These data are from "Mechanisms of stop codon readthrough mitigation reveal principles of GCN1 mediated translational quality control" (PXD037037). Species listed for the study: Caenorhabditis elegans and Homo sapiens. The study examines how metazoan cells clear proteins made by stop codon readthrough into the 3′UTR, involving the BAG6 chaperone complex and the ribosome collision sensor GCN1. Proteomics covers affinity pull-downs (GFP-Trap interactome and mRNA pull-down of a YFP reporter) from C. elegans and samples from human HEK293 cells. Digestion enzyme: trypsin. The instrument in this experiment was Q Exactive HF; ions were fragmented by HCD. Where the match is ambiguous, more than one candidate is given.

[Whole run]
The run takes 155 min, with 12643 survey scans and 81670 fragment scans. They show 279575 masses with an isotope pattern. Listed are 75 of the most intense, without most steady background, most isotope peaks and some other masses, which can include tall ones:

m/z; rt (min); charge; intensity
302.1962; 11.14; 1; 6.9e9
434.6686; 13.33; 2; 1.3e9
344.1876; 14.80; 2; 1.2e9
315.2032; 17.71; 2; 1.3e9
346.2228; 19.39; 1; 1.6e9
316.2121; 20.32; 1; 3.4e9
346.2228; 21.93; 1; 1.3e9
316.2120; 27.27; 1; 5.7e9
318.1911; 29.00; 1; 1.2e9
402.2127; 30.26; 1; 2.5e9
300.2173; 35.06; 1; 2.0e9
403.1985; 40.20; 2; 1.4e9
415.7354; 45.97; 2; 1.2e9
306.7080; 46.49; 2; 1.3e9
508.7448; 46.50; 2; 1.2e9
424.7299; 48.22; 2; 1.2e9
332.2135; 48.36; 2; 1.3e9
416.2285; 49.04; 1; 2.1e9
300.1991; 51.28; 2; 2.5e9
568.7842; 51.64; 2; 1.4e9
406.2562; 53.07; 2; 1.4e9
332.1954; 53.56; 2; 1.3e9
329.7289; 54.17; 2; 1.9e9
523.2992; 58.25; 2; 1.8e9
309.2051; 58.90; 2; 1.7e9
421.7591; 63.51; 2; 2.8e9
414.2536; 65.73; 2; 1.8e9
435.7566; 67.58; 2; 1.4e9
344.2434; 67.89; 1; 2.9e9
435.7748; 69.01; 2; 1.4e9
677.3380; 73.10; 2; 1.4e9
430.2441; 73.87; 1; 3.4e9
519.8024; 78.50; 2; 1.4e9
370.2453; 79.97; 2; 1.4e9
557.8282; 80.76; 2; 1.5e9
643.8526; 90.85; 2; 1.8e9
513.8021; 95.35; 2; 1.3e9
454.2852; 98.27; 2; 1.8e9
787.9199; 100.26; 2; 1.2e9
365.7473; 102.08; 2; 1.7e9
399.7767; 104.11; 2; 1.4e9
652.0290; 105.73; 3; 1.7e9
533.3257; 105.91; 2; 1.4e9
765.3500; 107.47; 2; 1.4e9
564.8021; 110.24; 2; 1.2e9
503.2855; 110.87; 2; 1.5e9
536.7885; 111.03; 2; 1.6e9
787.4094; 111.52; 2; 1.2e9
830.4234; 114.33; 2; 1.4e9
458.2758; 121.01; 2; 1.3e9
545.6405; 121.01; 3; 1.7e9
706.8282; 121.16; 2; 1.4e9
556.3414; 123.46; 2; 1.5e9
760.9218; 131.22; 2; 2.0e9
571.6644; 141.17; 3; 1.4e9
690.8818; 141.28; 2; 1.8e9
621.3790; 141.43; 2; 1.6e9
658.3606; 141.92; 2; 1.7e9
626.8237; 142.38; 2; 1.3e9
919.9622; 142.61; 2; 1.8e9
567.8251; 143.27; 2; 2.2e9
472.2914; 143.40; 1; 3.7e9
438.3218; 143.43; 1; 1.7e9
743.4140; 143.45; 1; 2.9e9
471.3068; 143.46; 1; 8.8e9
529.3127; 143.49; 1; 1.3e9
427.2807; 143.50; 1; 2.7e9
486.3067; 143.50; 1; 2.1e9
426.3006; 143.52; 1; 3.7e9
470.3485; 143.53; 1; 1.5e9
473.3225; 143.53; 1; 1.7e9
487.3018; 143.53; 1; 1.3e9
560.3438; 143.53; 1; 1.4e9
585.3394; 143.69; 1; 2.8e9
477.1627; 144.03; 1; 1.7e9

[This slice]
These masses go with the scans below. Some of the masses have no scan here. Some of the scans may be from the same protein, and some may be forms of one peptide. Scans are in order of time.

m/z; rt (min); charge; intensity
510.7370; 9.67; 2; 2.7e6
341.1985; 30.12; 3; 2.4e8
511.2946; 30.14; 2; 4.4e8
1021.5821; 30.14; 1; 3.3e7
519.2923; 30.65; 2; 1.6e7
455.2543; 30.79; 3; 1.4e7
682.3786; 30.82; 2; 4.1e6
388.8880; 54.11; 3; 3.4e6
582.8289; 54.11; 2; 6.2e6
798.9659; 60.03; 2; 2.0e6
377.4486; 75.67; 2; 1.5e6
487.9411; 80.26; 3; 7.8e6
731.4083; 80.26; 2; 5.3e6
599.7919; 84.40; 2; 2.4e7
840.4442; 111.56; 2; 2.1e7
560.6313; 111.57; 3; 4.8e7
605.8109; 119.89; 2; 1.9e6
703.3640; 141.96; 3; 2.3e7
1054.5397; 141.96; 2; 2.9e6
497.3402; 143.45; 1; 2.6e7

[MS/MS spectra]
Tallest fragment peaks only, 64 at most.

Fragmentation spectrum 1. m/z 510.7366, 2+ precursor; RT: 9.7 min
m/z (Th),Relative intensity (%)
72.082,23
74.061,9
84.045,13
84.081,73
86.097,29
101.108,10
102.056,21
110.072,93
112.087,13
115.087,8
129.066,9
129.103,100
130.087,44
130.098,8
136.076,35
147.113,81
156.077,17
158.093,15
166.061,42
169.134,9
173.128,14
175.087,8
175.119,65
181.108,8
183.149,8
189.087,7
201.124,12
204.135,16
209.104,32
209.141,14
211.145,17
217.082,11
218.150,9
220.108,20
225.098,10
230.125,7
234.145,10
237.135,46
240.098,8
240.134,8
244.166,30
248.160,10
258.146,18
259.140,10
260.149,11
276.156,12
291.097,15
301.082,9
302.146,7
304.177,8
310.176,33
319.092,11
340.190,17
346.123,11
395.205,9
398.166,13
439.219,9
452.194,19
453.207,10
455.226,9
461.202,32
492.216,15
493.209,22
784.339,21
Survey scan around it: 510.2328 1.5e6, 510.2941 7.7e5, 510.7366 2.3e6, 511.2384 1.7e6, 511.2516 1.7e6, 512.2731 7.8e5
Assigned peaks: imm. V at 72.08, imm. E-H2O at 84.05, imm. K-NH3 at 84.08, imm. K at 101.11, imm. E at 102.06, imm. H at 110.07, y1-H2O at 129.10, y1-NH3 at 130.09, imm. Y at 136.08, y1 at 147.11, a2 at 209.14, b2 at 237.14, y2-H2O at 258.15, y2 at 276.16, int(SEE) at 346.12, y3 at 439.22, y7-H2O^2 at 452.19, b4 at 453.21, y7^2 at 461.20, y6 at 784.34
Candidate: VHSEEYEK, high
From: Mitotic chromosome and X-chromosome-associated protein mix-1 (mix-1, Q09591)

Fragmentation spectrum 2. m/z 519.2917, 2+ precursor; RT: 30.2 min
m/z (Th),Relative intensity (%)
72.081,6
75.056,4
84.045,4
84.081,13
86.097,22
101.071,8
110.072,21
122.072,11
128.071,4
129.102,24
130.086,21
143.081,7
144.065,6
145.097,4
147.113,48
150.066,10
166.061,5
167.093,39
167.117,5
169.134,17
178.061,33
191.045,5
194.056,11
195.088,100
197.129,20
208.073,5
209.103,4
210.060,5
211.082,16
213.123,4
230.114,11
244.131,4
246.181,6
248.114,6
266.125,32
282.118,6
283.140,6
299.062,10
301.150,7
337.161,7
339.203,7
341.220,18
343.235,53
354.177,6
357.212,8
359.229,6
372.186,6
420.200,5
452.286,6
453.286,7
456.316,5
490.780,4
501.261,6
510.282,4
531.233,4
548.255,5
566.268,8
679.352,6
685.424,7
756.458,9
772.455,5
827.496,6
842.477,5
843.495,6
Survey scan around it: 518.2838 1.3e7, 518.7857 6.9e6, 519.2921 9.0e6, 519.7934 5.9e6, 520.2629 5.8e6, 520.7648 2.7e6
Assigned peaks: imm. V at 72.08, imm. Q-NH3 at 84.05, imm. K-NH3 at 84.08, imm. L/I at 86.10, imm. Q at 101.07, imm. H at 110.07, y1-H2O at 129.10, y1-NH3 at 130.09, int(AA) at 143.08, y1 at 147.11, a2 at 167.09, b2 at 195.09, int(HA) at 209.10, int(P[Oxidation]V) at 213.12, int(TQ) at 230.11, int(AAT) at 244.13, y2 at 246.18, b3-H2O at 248.11, b3 at 266.13, int(ATQ-H2O) at 283.14, int(ATQ) at 301.15, b4 at 337.16, y3-H2O at 341.22, y3 at 359.23, int(AATQ) at 372.19, b5-H2O at 420.20, y9^2 at 490.78, precursor-H2O^2 at 510.28, b6-H2O at 548.26, b6 at 566.27, b7 at 679.35, y7 at 772.46, y8 at 843.50
Candidate: GHAATQLP[Oxidation]VK, medium
From: Large ribosomal subunit protein eL36 (rpl-36, P49181), if the peptide is right

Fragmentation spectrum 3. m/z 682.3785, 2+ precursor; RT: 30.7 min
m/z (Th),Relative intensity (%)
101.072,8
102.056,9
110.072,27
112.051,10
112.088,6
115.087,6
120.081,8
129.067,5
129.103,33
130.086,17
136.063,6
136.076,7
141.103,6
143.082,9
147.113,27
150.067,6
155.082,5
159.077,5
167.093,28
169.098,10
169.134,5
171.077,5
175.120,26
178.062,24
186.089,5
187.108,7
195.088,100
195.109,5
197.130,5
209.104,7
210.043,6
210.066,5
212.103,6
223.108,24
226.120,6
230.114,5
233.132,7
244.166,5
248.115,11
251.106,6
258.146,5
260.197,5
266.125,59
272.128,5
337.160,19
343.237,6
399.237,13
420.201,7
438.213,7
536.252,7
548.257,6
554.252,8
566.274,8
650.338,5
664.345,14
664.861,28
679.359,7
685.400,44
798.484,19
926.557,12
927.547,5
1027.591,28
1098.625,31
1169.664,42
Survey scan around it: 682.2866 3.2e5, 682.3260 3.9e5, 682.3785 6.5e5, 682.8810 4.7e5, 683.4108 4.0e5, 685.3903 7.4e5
Assigned peaks: imm. Q at 101.07, imm. H at 110.07, imm. R-NH3 at 112.09, int(AA-CO) at 115.09, int(AA) at 143.08, a2 at 167.09, int(PV-CO) at 169.13, y1 at 175.12, b2 at 195.09, int(PV) at 197.13, int(HA) at 209.10, int(TQ-H2O) at 212.10, int(TQ) at 230.11, b3-H2O at 248.12, b3 at 266.13, b4 at 337.16, b5-H2O at 420.20, b5 at 438.21, b6-H2O at 548.26, b6 at 566.27, b7 at 679.36, y5 at 685.40, y6 at 798.48, y8 at 1027.59, y9 at 1098.63, y10 at 1169.66
Candidate: GHAATQLPVK[Carboxymethyl]QR, medium
From: Large ribosomal subunit protein eL36 (rpl-36, P49181), if the peptide is right

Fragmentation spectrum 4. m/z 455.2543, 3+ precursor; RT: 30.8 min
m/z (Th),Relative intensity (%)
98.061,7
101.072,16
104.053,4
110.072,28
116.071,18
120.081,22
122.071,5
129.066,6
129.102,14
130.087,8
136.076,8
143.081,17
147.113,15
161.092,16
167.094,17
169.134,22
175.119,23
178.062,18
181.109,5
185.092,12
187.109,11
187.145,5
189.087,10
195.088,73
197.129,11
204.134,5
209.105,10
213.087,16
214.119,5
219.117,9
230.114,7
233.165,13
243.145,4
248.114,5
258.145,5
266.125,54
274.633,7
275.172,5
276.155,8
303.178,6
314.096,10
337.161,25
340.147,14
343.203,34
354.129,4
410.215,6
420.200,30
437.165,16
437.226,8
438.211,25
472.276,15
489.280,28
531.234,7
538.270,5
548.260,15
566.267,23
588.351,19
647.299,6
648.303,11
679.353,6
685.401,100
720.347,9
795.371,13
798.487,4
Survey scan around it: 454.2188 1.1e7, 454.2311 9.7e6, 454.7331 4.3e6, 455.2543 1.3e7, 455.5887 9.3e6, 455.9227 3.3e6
Assigned peaks: imm. Q at 101.07, imm. H at 110.07, int(AA) at 143.08, a2 at 167.09, int(PV-CO) at 169.13, y1 at 175.12, int(HA-CO) at 181.11, b2 at 195.09, int(PV) at 197.13, int(HA) at 209.11, int(TQ) at 230.11, b3-H2O at 248.11, b3 at 266.13, b6-H2O^2 at 274.63, y2 at 303.18, b4 at 337.16, y5^2 at 343.20, a5 at 410.22, b5-H2O at 420.20, b5 at 438.21, y3 at 489.28, a6 at 538.27, b6-H2O at 548.26, b6 at 566.27, y4 at 588.35, b7 at 679.35, y5 at 685.40, y6 at 798.49
Candidate: GHAATQLPVK[Carboxymethyl]QR, medium
From: Large ribosomal subunit protein eL36 (rpl-36, P49181), if the peptide is right

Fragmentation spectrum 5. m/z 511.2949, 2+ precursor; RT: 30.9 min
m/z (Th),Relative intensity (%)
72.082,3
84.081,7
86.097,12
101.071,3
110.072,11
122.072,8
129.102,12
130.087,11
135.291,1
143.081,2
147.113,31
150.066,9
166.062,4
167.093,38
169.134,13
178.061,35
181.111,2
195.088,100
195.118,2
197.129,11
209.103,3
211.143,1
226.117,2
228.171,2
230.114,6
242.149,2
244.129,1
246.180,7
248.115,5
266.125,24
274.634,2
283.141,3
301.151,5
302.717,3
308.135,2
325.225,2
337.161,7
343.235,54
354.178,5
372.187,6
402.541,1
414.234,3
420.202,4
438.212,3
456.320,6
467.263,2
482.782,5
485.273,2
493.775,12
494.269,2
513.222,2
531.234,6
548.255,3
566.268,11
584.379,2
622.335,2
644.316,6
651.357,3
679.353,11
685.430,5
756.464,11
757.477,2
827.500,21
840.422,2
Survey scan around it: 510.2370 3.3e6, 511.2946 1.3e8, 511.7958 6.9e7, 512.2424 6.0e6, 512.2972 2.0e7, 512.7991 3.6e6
Assigned peaks: imm. V at 72.08, imm. K-NH3 at 84.08, imm. L/I at 86.10, imm. Q at 101.07, imm. H at 110.07, y1-H2O at 129.10, y1-NH3 at 130.09, int(AA) at 143.08, y1 at 147.11, a2 at 167.09, int(PV-CO) at 169.13, b2 at 195.09, int(PV) at 197.13, int(HA) at 209.10, int(LP) at 211.14, y2-H2O at 228.17, int(TQ) at 230.11, int(QL) at 242.15, int(AAT) at 244.13, y2 at 246.18, b3-H2O at 248.12, b3 at 266.13, b6-H2O^2 at 274.63, int(ATQ-H2O) at 283.14, int(ATQ) at 301.15, y3-H2O at 325.23, b4 at 337.16, y3 at 343.24, int(AATQ) at 372.19, int(ATQL) at 414.23, b5-H2O at 420.20, b5 at 438.21, y4 at 456.32, y9^2 at 482.78, b6-H2O at 548.26, b6 at 566.27, y5 at 584.38, a7 at 651.36, b7 at 679.35, y6 at 685.43, y7 at 756.46, y8 at 827.50
Candidate: GHAATQLPVK, high
From: Large ribosomal subunit protein eL36 (rpl-36, P49181)

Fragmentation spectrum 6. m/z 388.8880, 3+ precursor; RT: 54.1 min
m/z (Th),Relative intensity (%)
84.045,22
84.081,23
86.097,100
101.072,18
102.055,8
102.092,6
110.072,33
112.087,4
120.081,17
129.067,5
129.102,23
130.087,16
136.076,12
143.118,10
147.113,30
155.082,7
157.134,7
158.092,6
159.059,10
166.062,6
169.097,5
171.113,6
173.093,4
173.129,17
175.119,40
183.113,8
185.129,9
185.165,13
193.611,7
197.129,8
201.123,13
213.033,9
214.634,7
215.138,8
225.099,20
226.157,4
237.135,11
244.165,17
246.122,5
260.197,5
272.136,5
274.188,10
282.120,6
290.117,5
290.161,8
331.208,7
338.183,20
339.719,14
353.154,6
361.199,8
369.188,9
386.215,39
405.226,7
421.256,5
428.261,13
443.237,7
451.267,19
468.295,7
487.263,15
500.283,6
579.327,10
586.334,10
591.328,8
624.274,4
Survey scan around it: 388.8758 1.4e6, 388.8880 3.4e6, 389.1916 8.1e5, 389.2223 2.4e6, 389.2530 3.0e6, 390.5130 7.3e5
Assigned peaks: imm. Q-NH3 at 84.05, imm. L/I at 86.10, imm. Q at 101.07, imm. H at 110.07, imm. R-NH3 at 112.09, y1-NH3 at 158.09, int(SL-CO) at 173.13, y1 at 175.12, int(SL-H2O) at 183.11, y3^2 at 193.61, int(SL) at 201.12, b2 at 225.10, y2-NH3 at 272.14, b3 at 338.18, y3-NH3 at 369.19, y3 at 386.22, b4 at 451.27, y4 at 487.26, b5 at 579.33, y5 at 586.33
Candidate: HSLLQVTPNR, high
From: Major sperm protein (vpr-1, O44782)

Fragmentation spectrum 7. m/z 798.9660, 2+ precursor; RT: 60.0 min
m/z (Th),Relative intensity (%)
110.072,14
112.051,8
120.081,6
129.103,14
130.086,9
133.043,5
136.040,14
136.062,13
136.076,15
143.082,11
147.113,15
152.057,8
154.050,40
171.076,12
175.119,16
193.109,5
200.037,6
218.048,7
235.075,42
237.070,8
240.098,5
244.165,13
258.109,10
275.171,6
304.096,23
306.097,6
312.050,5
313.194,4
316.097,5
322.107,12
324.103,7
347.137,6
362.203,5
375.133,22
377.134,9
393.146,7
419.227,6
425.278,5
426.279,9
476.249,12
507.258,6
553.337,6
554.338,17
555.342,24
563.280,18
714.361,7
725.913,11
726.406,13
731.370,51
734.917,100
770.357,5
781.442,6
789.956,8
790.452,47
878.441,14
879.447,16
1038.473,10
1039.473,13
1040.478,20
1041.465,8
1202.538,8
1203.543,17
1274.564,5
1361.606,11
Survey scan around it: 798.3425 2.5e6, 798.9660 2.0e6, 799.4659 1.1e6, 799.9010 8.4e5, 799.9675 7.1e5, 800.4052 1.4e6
Assigned peaks: y1-H2O at 129.10, y1-NH3 at 130.09, y1 at 147.11, b12^2 at 725.91, precursor-H2O^2 at 789.96, precursor-NH3^2 at 790.45
Candidate: REELQNVIIAQRK, low
From: Large ribosomal subunit protein eL36 (rpl-36, P49181), if the peptide is right

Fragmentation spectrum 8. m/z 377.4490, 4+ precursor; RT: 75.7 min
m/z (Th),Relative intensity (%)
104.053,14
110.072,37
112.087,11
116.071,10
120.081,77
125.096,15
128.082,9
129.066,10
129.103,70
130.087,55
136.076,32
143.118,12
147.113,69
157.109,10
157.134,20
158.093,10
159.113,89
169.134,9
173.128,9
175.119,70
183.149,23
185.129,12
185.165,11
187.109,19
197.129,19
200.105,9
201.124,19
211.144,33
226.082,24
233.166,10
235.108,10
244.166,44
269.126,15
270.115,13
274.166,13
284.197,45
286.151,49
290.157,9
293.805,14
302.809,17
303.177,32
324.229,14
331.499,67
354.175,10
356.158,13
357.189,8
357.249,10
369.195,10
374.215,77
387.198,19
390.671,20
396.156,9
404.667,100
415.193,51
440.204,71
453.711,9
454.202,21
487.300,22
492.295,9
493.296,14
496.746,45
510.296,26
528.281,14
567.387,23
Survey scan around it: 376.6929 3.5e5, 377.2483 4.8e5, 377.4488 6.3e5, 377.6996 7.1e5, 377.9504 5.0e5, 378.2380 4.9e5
Assigned peaks: -
Candidate: unassigned

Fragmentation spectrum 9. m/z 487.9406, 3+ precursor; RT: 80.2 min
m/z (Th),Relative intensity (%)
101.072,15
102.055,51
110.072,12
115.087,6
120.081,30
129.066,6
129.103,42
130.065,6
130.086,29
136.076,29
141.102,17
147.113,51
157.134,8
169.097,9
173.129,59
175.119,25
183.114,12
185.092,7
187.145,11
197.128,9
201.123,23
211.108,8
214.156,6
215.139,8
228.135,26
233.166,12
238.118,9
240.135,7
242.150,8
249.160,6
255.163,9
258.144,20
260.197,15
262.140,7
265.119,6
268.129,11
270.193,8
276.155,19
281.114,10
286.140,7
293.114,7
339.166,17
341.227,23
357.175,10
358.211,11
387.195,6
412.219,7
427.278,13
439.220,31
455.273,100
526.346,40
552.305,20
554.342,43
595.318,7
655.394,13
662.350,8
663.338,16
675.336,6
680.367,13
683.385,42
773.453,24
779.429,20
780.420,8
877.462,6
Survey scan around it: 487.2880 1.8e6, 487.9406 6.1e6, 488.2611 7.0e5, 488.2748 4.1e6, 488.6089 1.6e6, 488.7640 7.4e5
Assigned peaks: imm. Q at 101.07, imm. E at 102.06, y1-H2O at 129.10, y1-NH3 at 130.09, imm. Y at 136.08, y1 at 147.11, y3-H2O^2 at 211.11, int(QL-CO) at 214.16, int(VQ) at 228.14, int(QL) at 242.15, y2-H2O at 258.14, int(YE-CO) at 265.12, b2 at 270.19, y2 at 276.16, int(YE) at 293.11, int(EVQ-H2O) at 339.17, b3 at 341.23, int(EVQ) at 357.18, a4 at 427.28, y3 at 439.22, b4 at 455.27, a5 at 526.35, y4 at 552.31, b5 at 554.34, a6 at 655.39, y5-H2O at 662.35, y5-NH3 at 663.34, y5 at 680.37, b6 at 683.39, y6 at 779.43
Candidate: RLANVEVQLYEK, high
From: Transthyretin-like protein 16 (ttr-16, P55955)

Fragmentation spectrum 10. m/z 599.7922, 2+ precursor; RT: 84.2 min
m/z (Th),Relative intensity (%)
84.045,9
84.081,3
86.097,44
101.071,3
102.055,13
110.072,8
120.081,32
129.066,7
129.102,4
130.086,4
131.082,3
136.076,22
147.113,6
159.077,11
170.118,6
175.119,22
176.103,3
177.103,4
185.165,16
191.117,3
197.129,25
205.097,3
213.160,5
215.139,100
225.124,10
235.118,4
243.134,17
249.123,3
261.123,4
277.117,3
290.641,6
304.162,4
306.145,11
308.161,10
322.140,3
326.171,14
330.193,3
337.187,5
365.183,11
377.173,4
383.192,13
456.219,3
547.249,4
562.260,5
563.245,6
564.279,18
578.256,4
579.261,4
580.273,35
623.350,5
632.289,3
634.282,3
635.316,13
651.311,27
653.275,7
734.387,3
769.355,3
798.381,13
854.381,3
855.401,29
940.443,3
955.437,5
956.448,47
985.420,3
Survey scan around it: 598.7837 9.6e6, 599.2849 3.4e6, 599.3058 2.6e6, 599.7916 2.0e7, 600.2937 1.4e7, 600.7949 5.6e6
Assigned peaks: imm. E-H2O at 84.05, imm. L/I at 86.10, a1 at 102.06, imm. F at 120.08, int(TG-CO) at 131.08, imm. Y at 136.08, int(TG) at 159.08, y1 at 175.12, int(GF-CO) at 177.10, int(GF) at 205.10, a2 at 215.14, b2-H2O at 225.12, b2 at 243.13, int(P[Oxidation]Y-CO) at 249.12, int(P[Oxidation]Y) at 277.12, y2 at 304.16, int(TGF) at 306.15, b3-H2O at 326.17, b4-H2O at 383.19, y4-H2O at 562.26, y4-NH3 at 563.25, y4 at 580.27, y5-NH3 at 634.28, y5 at 651.31, y6 at 798.38, y7 at 855.40, y8 at 956.45
Candidate: EITGFAP[Oxidation]YER, medium
From: Large ribosomal subunit protein eL36 (rpl-36, P49181), if the peptide is right

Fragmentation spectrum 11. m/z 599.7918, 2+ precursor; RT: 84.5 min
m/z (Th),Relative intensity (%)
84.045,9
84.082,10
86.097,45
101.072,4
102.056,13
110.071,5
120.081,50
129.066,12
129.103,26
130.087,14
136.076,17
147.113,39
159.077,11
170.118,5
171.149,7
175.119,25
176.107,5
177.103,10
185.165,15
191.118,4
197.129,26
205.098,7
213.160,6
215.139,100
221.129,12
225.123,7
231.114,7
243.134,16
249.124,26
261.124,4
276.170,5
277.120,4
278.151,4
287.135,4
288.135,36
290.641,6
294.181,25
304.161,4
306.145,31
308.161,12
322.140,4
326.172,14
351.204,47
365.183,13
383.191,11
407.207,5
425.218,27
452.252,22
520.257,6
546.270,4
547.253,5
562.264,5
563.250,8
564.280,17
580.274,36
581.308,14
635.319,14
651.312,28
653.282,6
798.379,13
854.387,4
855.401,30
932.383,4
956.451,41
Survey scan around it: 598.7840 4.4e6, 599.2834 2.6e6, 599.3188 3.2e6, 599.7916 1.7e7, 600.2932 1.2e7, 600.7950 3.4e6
Assigned peaks: imm. E-H2O at 84.05, imm. L/I at 86.10, a1 at 102.06, imm. F at 120.08, imm. Y at 136.08, int(TG) at 159.08, y1 at 175.12, int(GF-CO) at 177.10, int(GF) at 205.10, a2 at 215.14, b2-H2O at 225.12, b2 at 243.13, int(P[Oxidation]Y-CO) at 249.12, int(P[Oxidation]Y) at 277.12, y2-NH3 at 287.14, int(TGF-H2O) at 288.14, y2 at 304.16, int(TGF) at 306.15, b3-H2O at 326.17, b4-H2O at 383.19, y4-H2O at 562.26, y4-NH3 at 563.25, y4 at 580.27, y5 at 651.31, y6 at 798.38, y7 at 855.40, y8 at 956.45
Candidate: EITGFAP[Oxidation]YER, medium
From: Large ribosomal subunit protein eL36 (rpl-36, P49181), if the peptide is right

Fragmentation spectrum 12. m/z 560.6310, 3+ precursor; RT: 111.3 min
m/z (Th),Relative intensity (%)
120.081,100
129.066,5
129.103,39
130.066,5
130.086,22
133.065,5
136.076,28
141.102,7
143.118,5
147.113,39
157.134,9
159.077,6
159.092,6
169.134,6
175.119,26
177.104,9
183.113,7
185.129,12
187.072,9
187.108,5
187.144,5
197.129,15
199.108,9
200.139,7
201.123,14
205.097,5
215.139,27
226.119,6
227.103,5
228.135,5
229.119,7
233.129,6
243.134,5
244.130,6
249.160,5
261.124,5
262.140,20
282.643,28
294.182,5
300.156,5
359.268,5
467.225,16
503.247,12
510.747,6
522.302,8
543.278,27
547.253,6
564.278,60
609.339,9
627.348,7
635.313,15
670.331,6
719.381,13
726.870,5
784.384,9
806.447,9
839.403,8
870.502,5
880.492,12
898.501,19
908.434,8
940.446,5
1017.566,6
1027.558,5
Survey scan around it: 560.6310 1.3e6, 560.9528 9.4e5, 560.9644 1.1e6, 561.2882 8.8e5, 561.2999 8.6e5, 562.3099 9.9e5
Assigned peaks: imm. F at 120.08, imm. Y at 136.08, int(TG) at 159.08, y1 at 175.12, int(GF-CO) at 177.10, int(GF) at 205.10, a2 at 215.14, int(PY-CO) at 233.13, b2 at 243.13, int(PY) at 261.12, y4^2 at 282.64, y3 at 467.23, y4-NH3 at 547.25, y4 at 564.28, b5-H2O at 609.34, b5 at 627.35, y5 at 635.31, y12^2 at 719.38, y7 at 839.40, a8 at 870.50, b8-H2O at 880.49, b8 at 898.50, y8 at 940.45, b9-H2O at 1027.56
Candidate: ELVREITGFAPYER, high
From: Large ribosomal subunit protein eL36 (rpl-36, P49181)

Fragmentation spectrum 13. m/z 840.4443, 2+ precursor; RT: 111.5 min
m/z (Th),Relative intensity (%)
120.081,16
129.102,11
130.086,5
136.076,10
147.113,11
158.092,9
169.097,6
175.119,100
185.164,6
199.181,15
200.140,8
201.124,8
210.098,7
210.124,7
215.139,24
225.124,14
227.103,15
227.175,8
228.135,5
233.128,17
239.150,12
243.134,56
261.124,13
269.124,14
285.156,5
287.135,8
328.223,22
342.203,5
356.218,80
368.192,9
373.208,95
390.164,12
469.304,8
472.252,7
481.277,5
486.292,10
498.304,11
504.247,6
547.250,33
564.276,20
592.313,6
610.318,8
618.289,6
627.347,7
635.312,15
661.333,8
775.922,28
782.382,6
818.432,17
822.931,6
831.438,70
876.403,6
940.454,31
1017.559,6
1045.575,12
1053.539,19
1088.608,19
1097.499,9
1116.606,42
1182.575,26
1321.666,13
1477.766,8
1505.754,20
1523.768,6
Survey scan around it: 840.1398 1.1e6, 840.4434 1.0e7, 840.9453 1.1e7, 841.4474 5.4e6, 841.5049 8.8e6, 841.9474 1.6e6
Same neutral mass as scan 12, in a different charge state and at about the same time. The peaks in common include scan 12's b2, b5, y1, y4, y5 and y8.
Assigned peaks: imm. F at 120.08, imm. Y at 136.08, y1-NH3 at 158.09, int(AP) at 169.10, y1 at 175.12, a2 at 215.14, b2-H2O at 225.12, int(PY-CO) at 233.13, b2 at 243.13, int(PY) at 261.12, y2-NH3 at 287.14, b3 at 342.20, int(PYE) at 390.16, b4-NH3 at 481.28, b4 at 498.30, y4-NH3 at 547.25, y4 at 564.28, b5-NH3 at 610.32, y5-NH3 at 618.29, b5 at 627.35, y5 at 635.31, y11-NH3^2 at 661.33, y13^2 at 775.92, y6 at 782.38, precursor-H2O^2 at 831.44, y8 at 940.45, b9 at 1045.58, y9 at 1053.54, a10 at 1088.61, b10 at 1116.61, y10 at 1182.58, y11-NH3 at 1321.67, a13 at 1477.77, b13 at 1505.75
Candidate: ELVREITGFAPYER, high
From: Large ribosomal subunit protein eL36 (rpl-36, P49181)

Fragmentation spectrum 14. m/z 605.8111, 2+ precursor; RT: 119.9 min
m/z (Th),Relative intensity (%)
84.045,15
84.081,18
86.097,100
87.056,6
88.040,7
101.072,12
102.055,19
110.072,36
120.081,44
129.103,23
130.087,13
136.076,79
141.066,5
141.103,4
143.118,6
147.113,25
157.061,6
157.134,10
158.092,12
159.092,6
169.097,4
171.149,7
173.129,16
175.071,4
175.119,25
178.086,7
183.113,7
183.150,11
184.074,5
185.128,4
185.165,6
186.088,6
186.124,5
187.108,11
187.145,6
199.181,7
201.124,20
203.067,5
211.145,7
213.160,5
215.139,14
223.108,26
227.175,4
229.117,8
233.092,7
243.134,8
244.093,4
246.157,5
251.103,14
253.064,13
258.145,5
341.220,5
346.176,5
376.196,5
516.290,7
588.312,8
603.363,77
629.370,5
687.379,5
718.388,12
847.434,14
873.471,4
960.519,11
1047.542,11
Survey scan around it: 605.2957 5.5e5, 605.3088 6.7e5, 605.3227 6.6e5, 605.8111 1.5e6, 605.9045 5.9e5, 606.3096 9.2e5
Assigned peaks: imm. E-H2O at 84.05, imm. L/I at 86.10, imm. D at 88.04, imm. E at 102.06, imm. F at 120.08, imm. Y at 136.08, y1-NH3 at 158.09, int(SL-CO) at 173.13, y1 at 175.12, int(SL-H2O) at 183.11, int(PI-CO) at 183.15, int(SL) at 201.12, int(PI) at 211.15, int(LE-CO) at 215.14, a2 at 223.11, b2-H2O at 233.09, int(LE) at 243.13, y2 at 246.16, b2 at 251.10, b3-H2O at 346.18, y3-NH3 at 376.20, y5 at 603.36, y6 at 718.39, y7 at 847.43, y8 at 960.52, y9 at 1047.54
Candidate: YSLEDPIFAR, high
From: G domain-containing protein (noa-1, O18196)

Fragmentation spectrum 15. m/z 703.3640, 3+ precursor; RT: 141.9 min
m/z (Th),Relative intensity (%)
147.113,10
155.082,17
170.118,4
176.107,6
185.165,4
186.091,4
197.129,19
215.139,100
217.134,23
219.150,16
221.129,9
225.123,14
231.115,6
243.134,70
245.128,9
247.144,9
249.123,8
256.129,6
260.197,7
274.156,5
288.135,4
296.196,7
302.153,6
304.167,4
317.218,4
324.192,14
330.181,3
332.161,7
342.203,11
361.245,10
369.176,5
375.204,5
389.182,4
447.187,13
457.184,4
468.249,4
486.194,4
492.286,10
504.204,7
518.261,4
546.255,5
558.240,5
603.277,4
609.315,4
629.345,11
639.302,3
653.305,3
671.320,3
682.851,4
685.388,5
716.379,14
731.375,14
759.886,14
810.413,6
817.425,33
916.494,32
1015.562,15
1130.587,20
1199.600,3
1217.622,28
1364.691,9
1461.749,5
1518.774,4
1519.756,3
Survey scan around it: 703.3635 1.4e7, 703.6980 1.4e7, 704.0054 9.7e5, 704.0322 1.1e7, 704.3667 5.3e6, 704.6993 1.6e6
Assigned peaks: y1 at 147.11, int(GP) at 155.08, a2 at 215.14, int(PF-CO) at 217.13, int(VF-CO) at 219.15, int(FT-CO) at 221.13, b2-H2O at 225.12, int(FT-H2O) at 231.12, b2 at 243.13, int(PF) at 245.13, int(VF) at 247.14, int(FT) at 249.12, int(TGP) at 256.13, y2 at 260.20, int(GPF) at 302.15, b3-H2O at 324.19, int(PFS) at 332.16, b3 at 342.20, y3 at 361.25, int(GPFS) at 389.18, int(PFSD) at 447.19, int(TSHM) at 457.18, y4 at 492.29, int(PFSDV) at 546.26, y11^2 at 609.32, y5 at 629.35, y12^2 at 682.85, y6 at 716.38, y13^2 at 731.38, y14^2 at 759.89, y15^2 at 810.41, y7 at 817.43, y8 at 916.49, y9 at 1015.56, y10 at 1130.59, y11-H2O at 1199.60, y11 at 1217.62, y12 at 1364.69, y13 at 1461.75, y14 at 1518.77
Candidate: ELVFTGPFSDVVTSHMTLK, high
From: Major sperm protein (vpr-1, O44782)

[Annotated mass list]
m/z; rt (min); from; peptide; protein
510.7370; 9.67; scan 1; VHSEEYEK; mix-1
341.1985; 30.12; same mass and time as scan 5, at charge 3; GHAATQLPVK; rpl-36
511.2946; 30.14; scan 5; GHAATQLPVK; rpl-36
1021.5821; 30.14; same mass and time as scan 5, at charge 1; GHAATQLPVK; rpl-36
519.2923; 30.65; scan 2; GHAATQLP[Oxidation]VK (uncertain); rpl-36, if the peptide is right
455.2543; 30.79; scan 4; GHAATQLPVK[Carboxymethyl]QR (uncertain); rpl-36, if the peptide is right
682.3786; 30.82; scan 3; GHAATQLPVK[Carboxymethyl]QR (uncertain); rpl-36, if the peptide is right
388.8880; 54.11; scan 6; HSLLQVTPNR; vpr-1
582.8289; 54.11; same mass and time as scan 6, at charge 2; HSLLQVTPNR; vpr-1
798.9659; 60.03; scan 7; REELQNVIIAQRK (only a guess); rpl-36, if the peptide is right
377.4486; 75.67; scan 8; unknown; -
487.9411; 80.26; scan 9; RLANVEVQLYEK; ttr-16
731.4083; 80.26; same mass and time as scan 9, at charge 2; RLANVEVQLYEK; ttr-16
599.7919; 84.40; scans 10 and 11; EITGFAP[Oxidation]YER (uncertain); rpl-36, if the peptide is right
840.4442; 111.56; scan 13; ELVREITGFAPYER; rpl-36
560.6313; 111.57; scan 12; ELVREITGFAPYER; rpl-36
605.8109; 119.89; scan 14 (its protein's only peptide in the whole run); YSLEDPIFAR; noa-1 (rests on one peptide)
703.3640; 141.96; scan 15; ELVFTGPFSDVVTSHMTLK; vpr-1
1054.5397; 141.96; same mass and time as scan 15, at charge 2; ELVFTGPFSDVVTSHMTLK; vpr-1
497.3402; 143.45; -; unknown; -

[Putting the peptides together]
- Scans 5, 12 and 13: 2 peptides of Large ribosomal subunit protein eL36 (rpl-36, P49181). These scans cover residues 16-25 and 44-57 of its 104 residues. Scans 2, 3, 4, 7, 10 and 11 may belong here too.
- Scans 6 and 15: 2 peptides of Major sperm protein (vpr-1, O44782). These scans cover residues 5-33 of its 245 residues.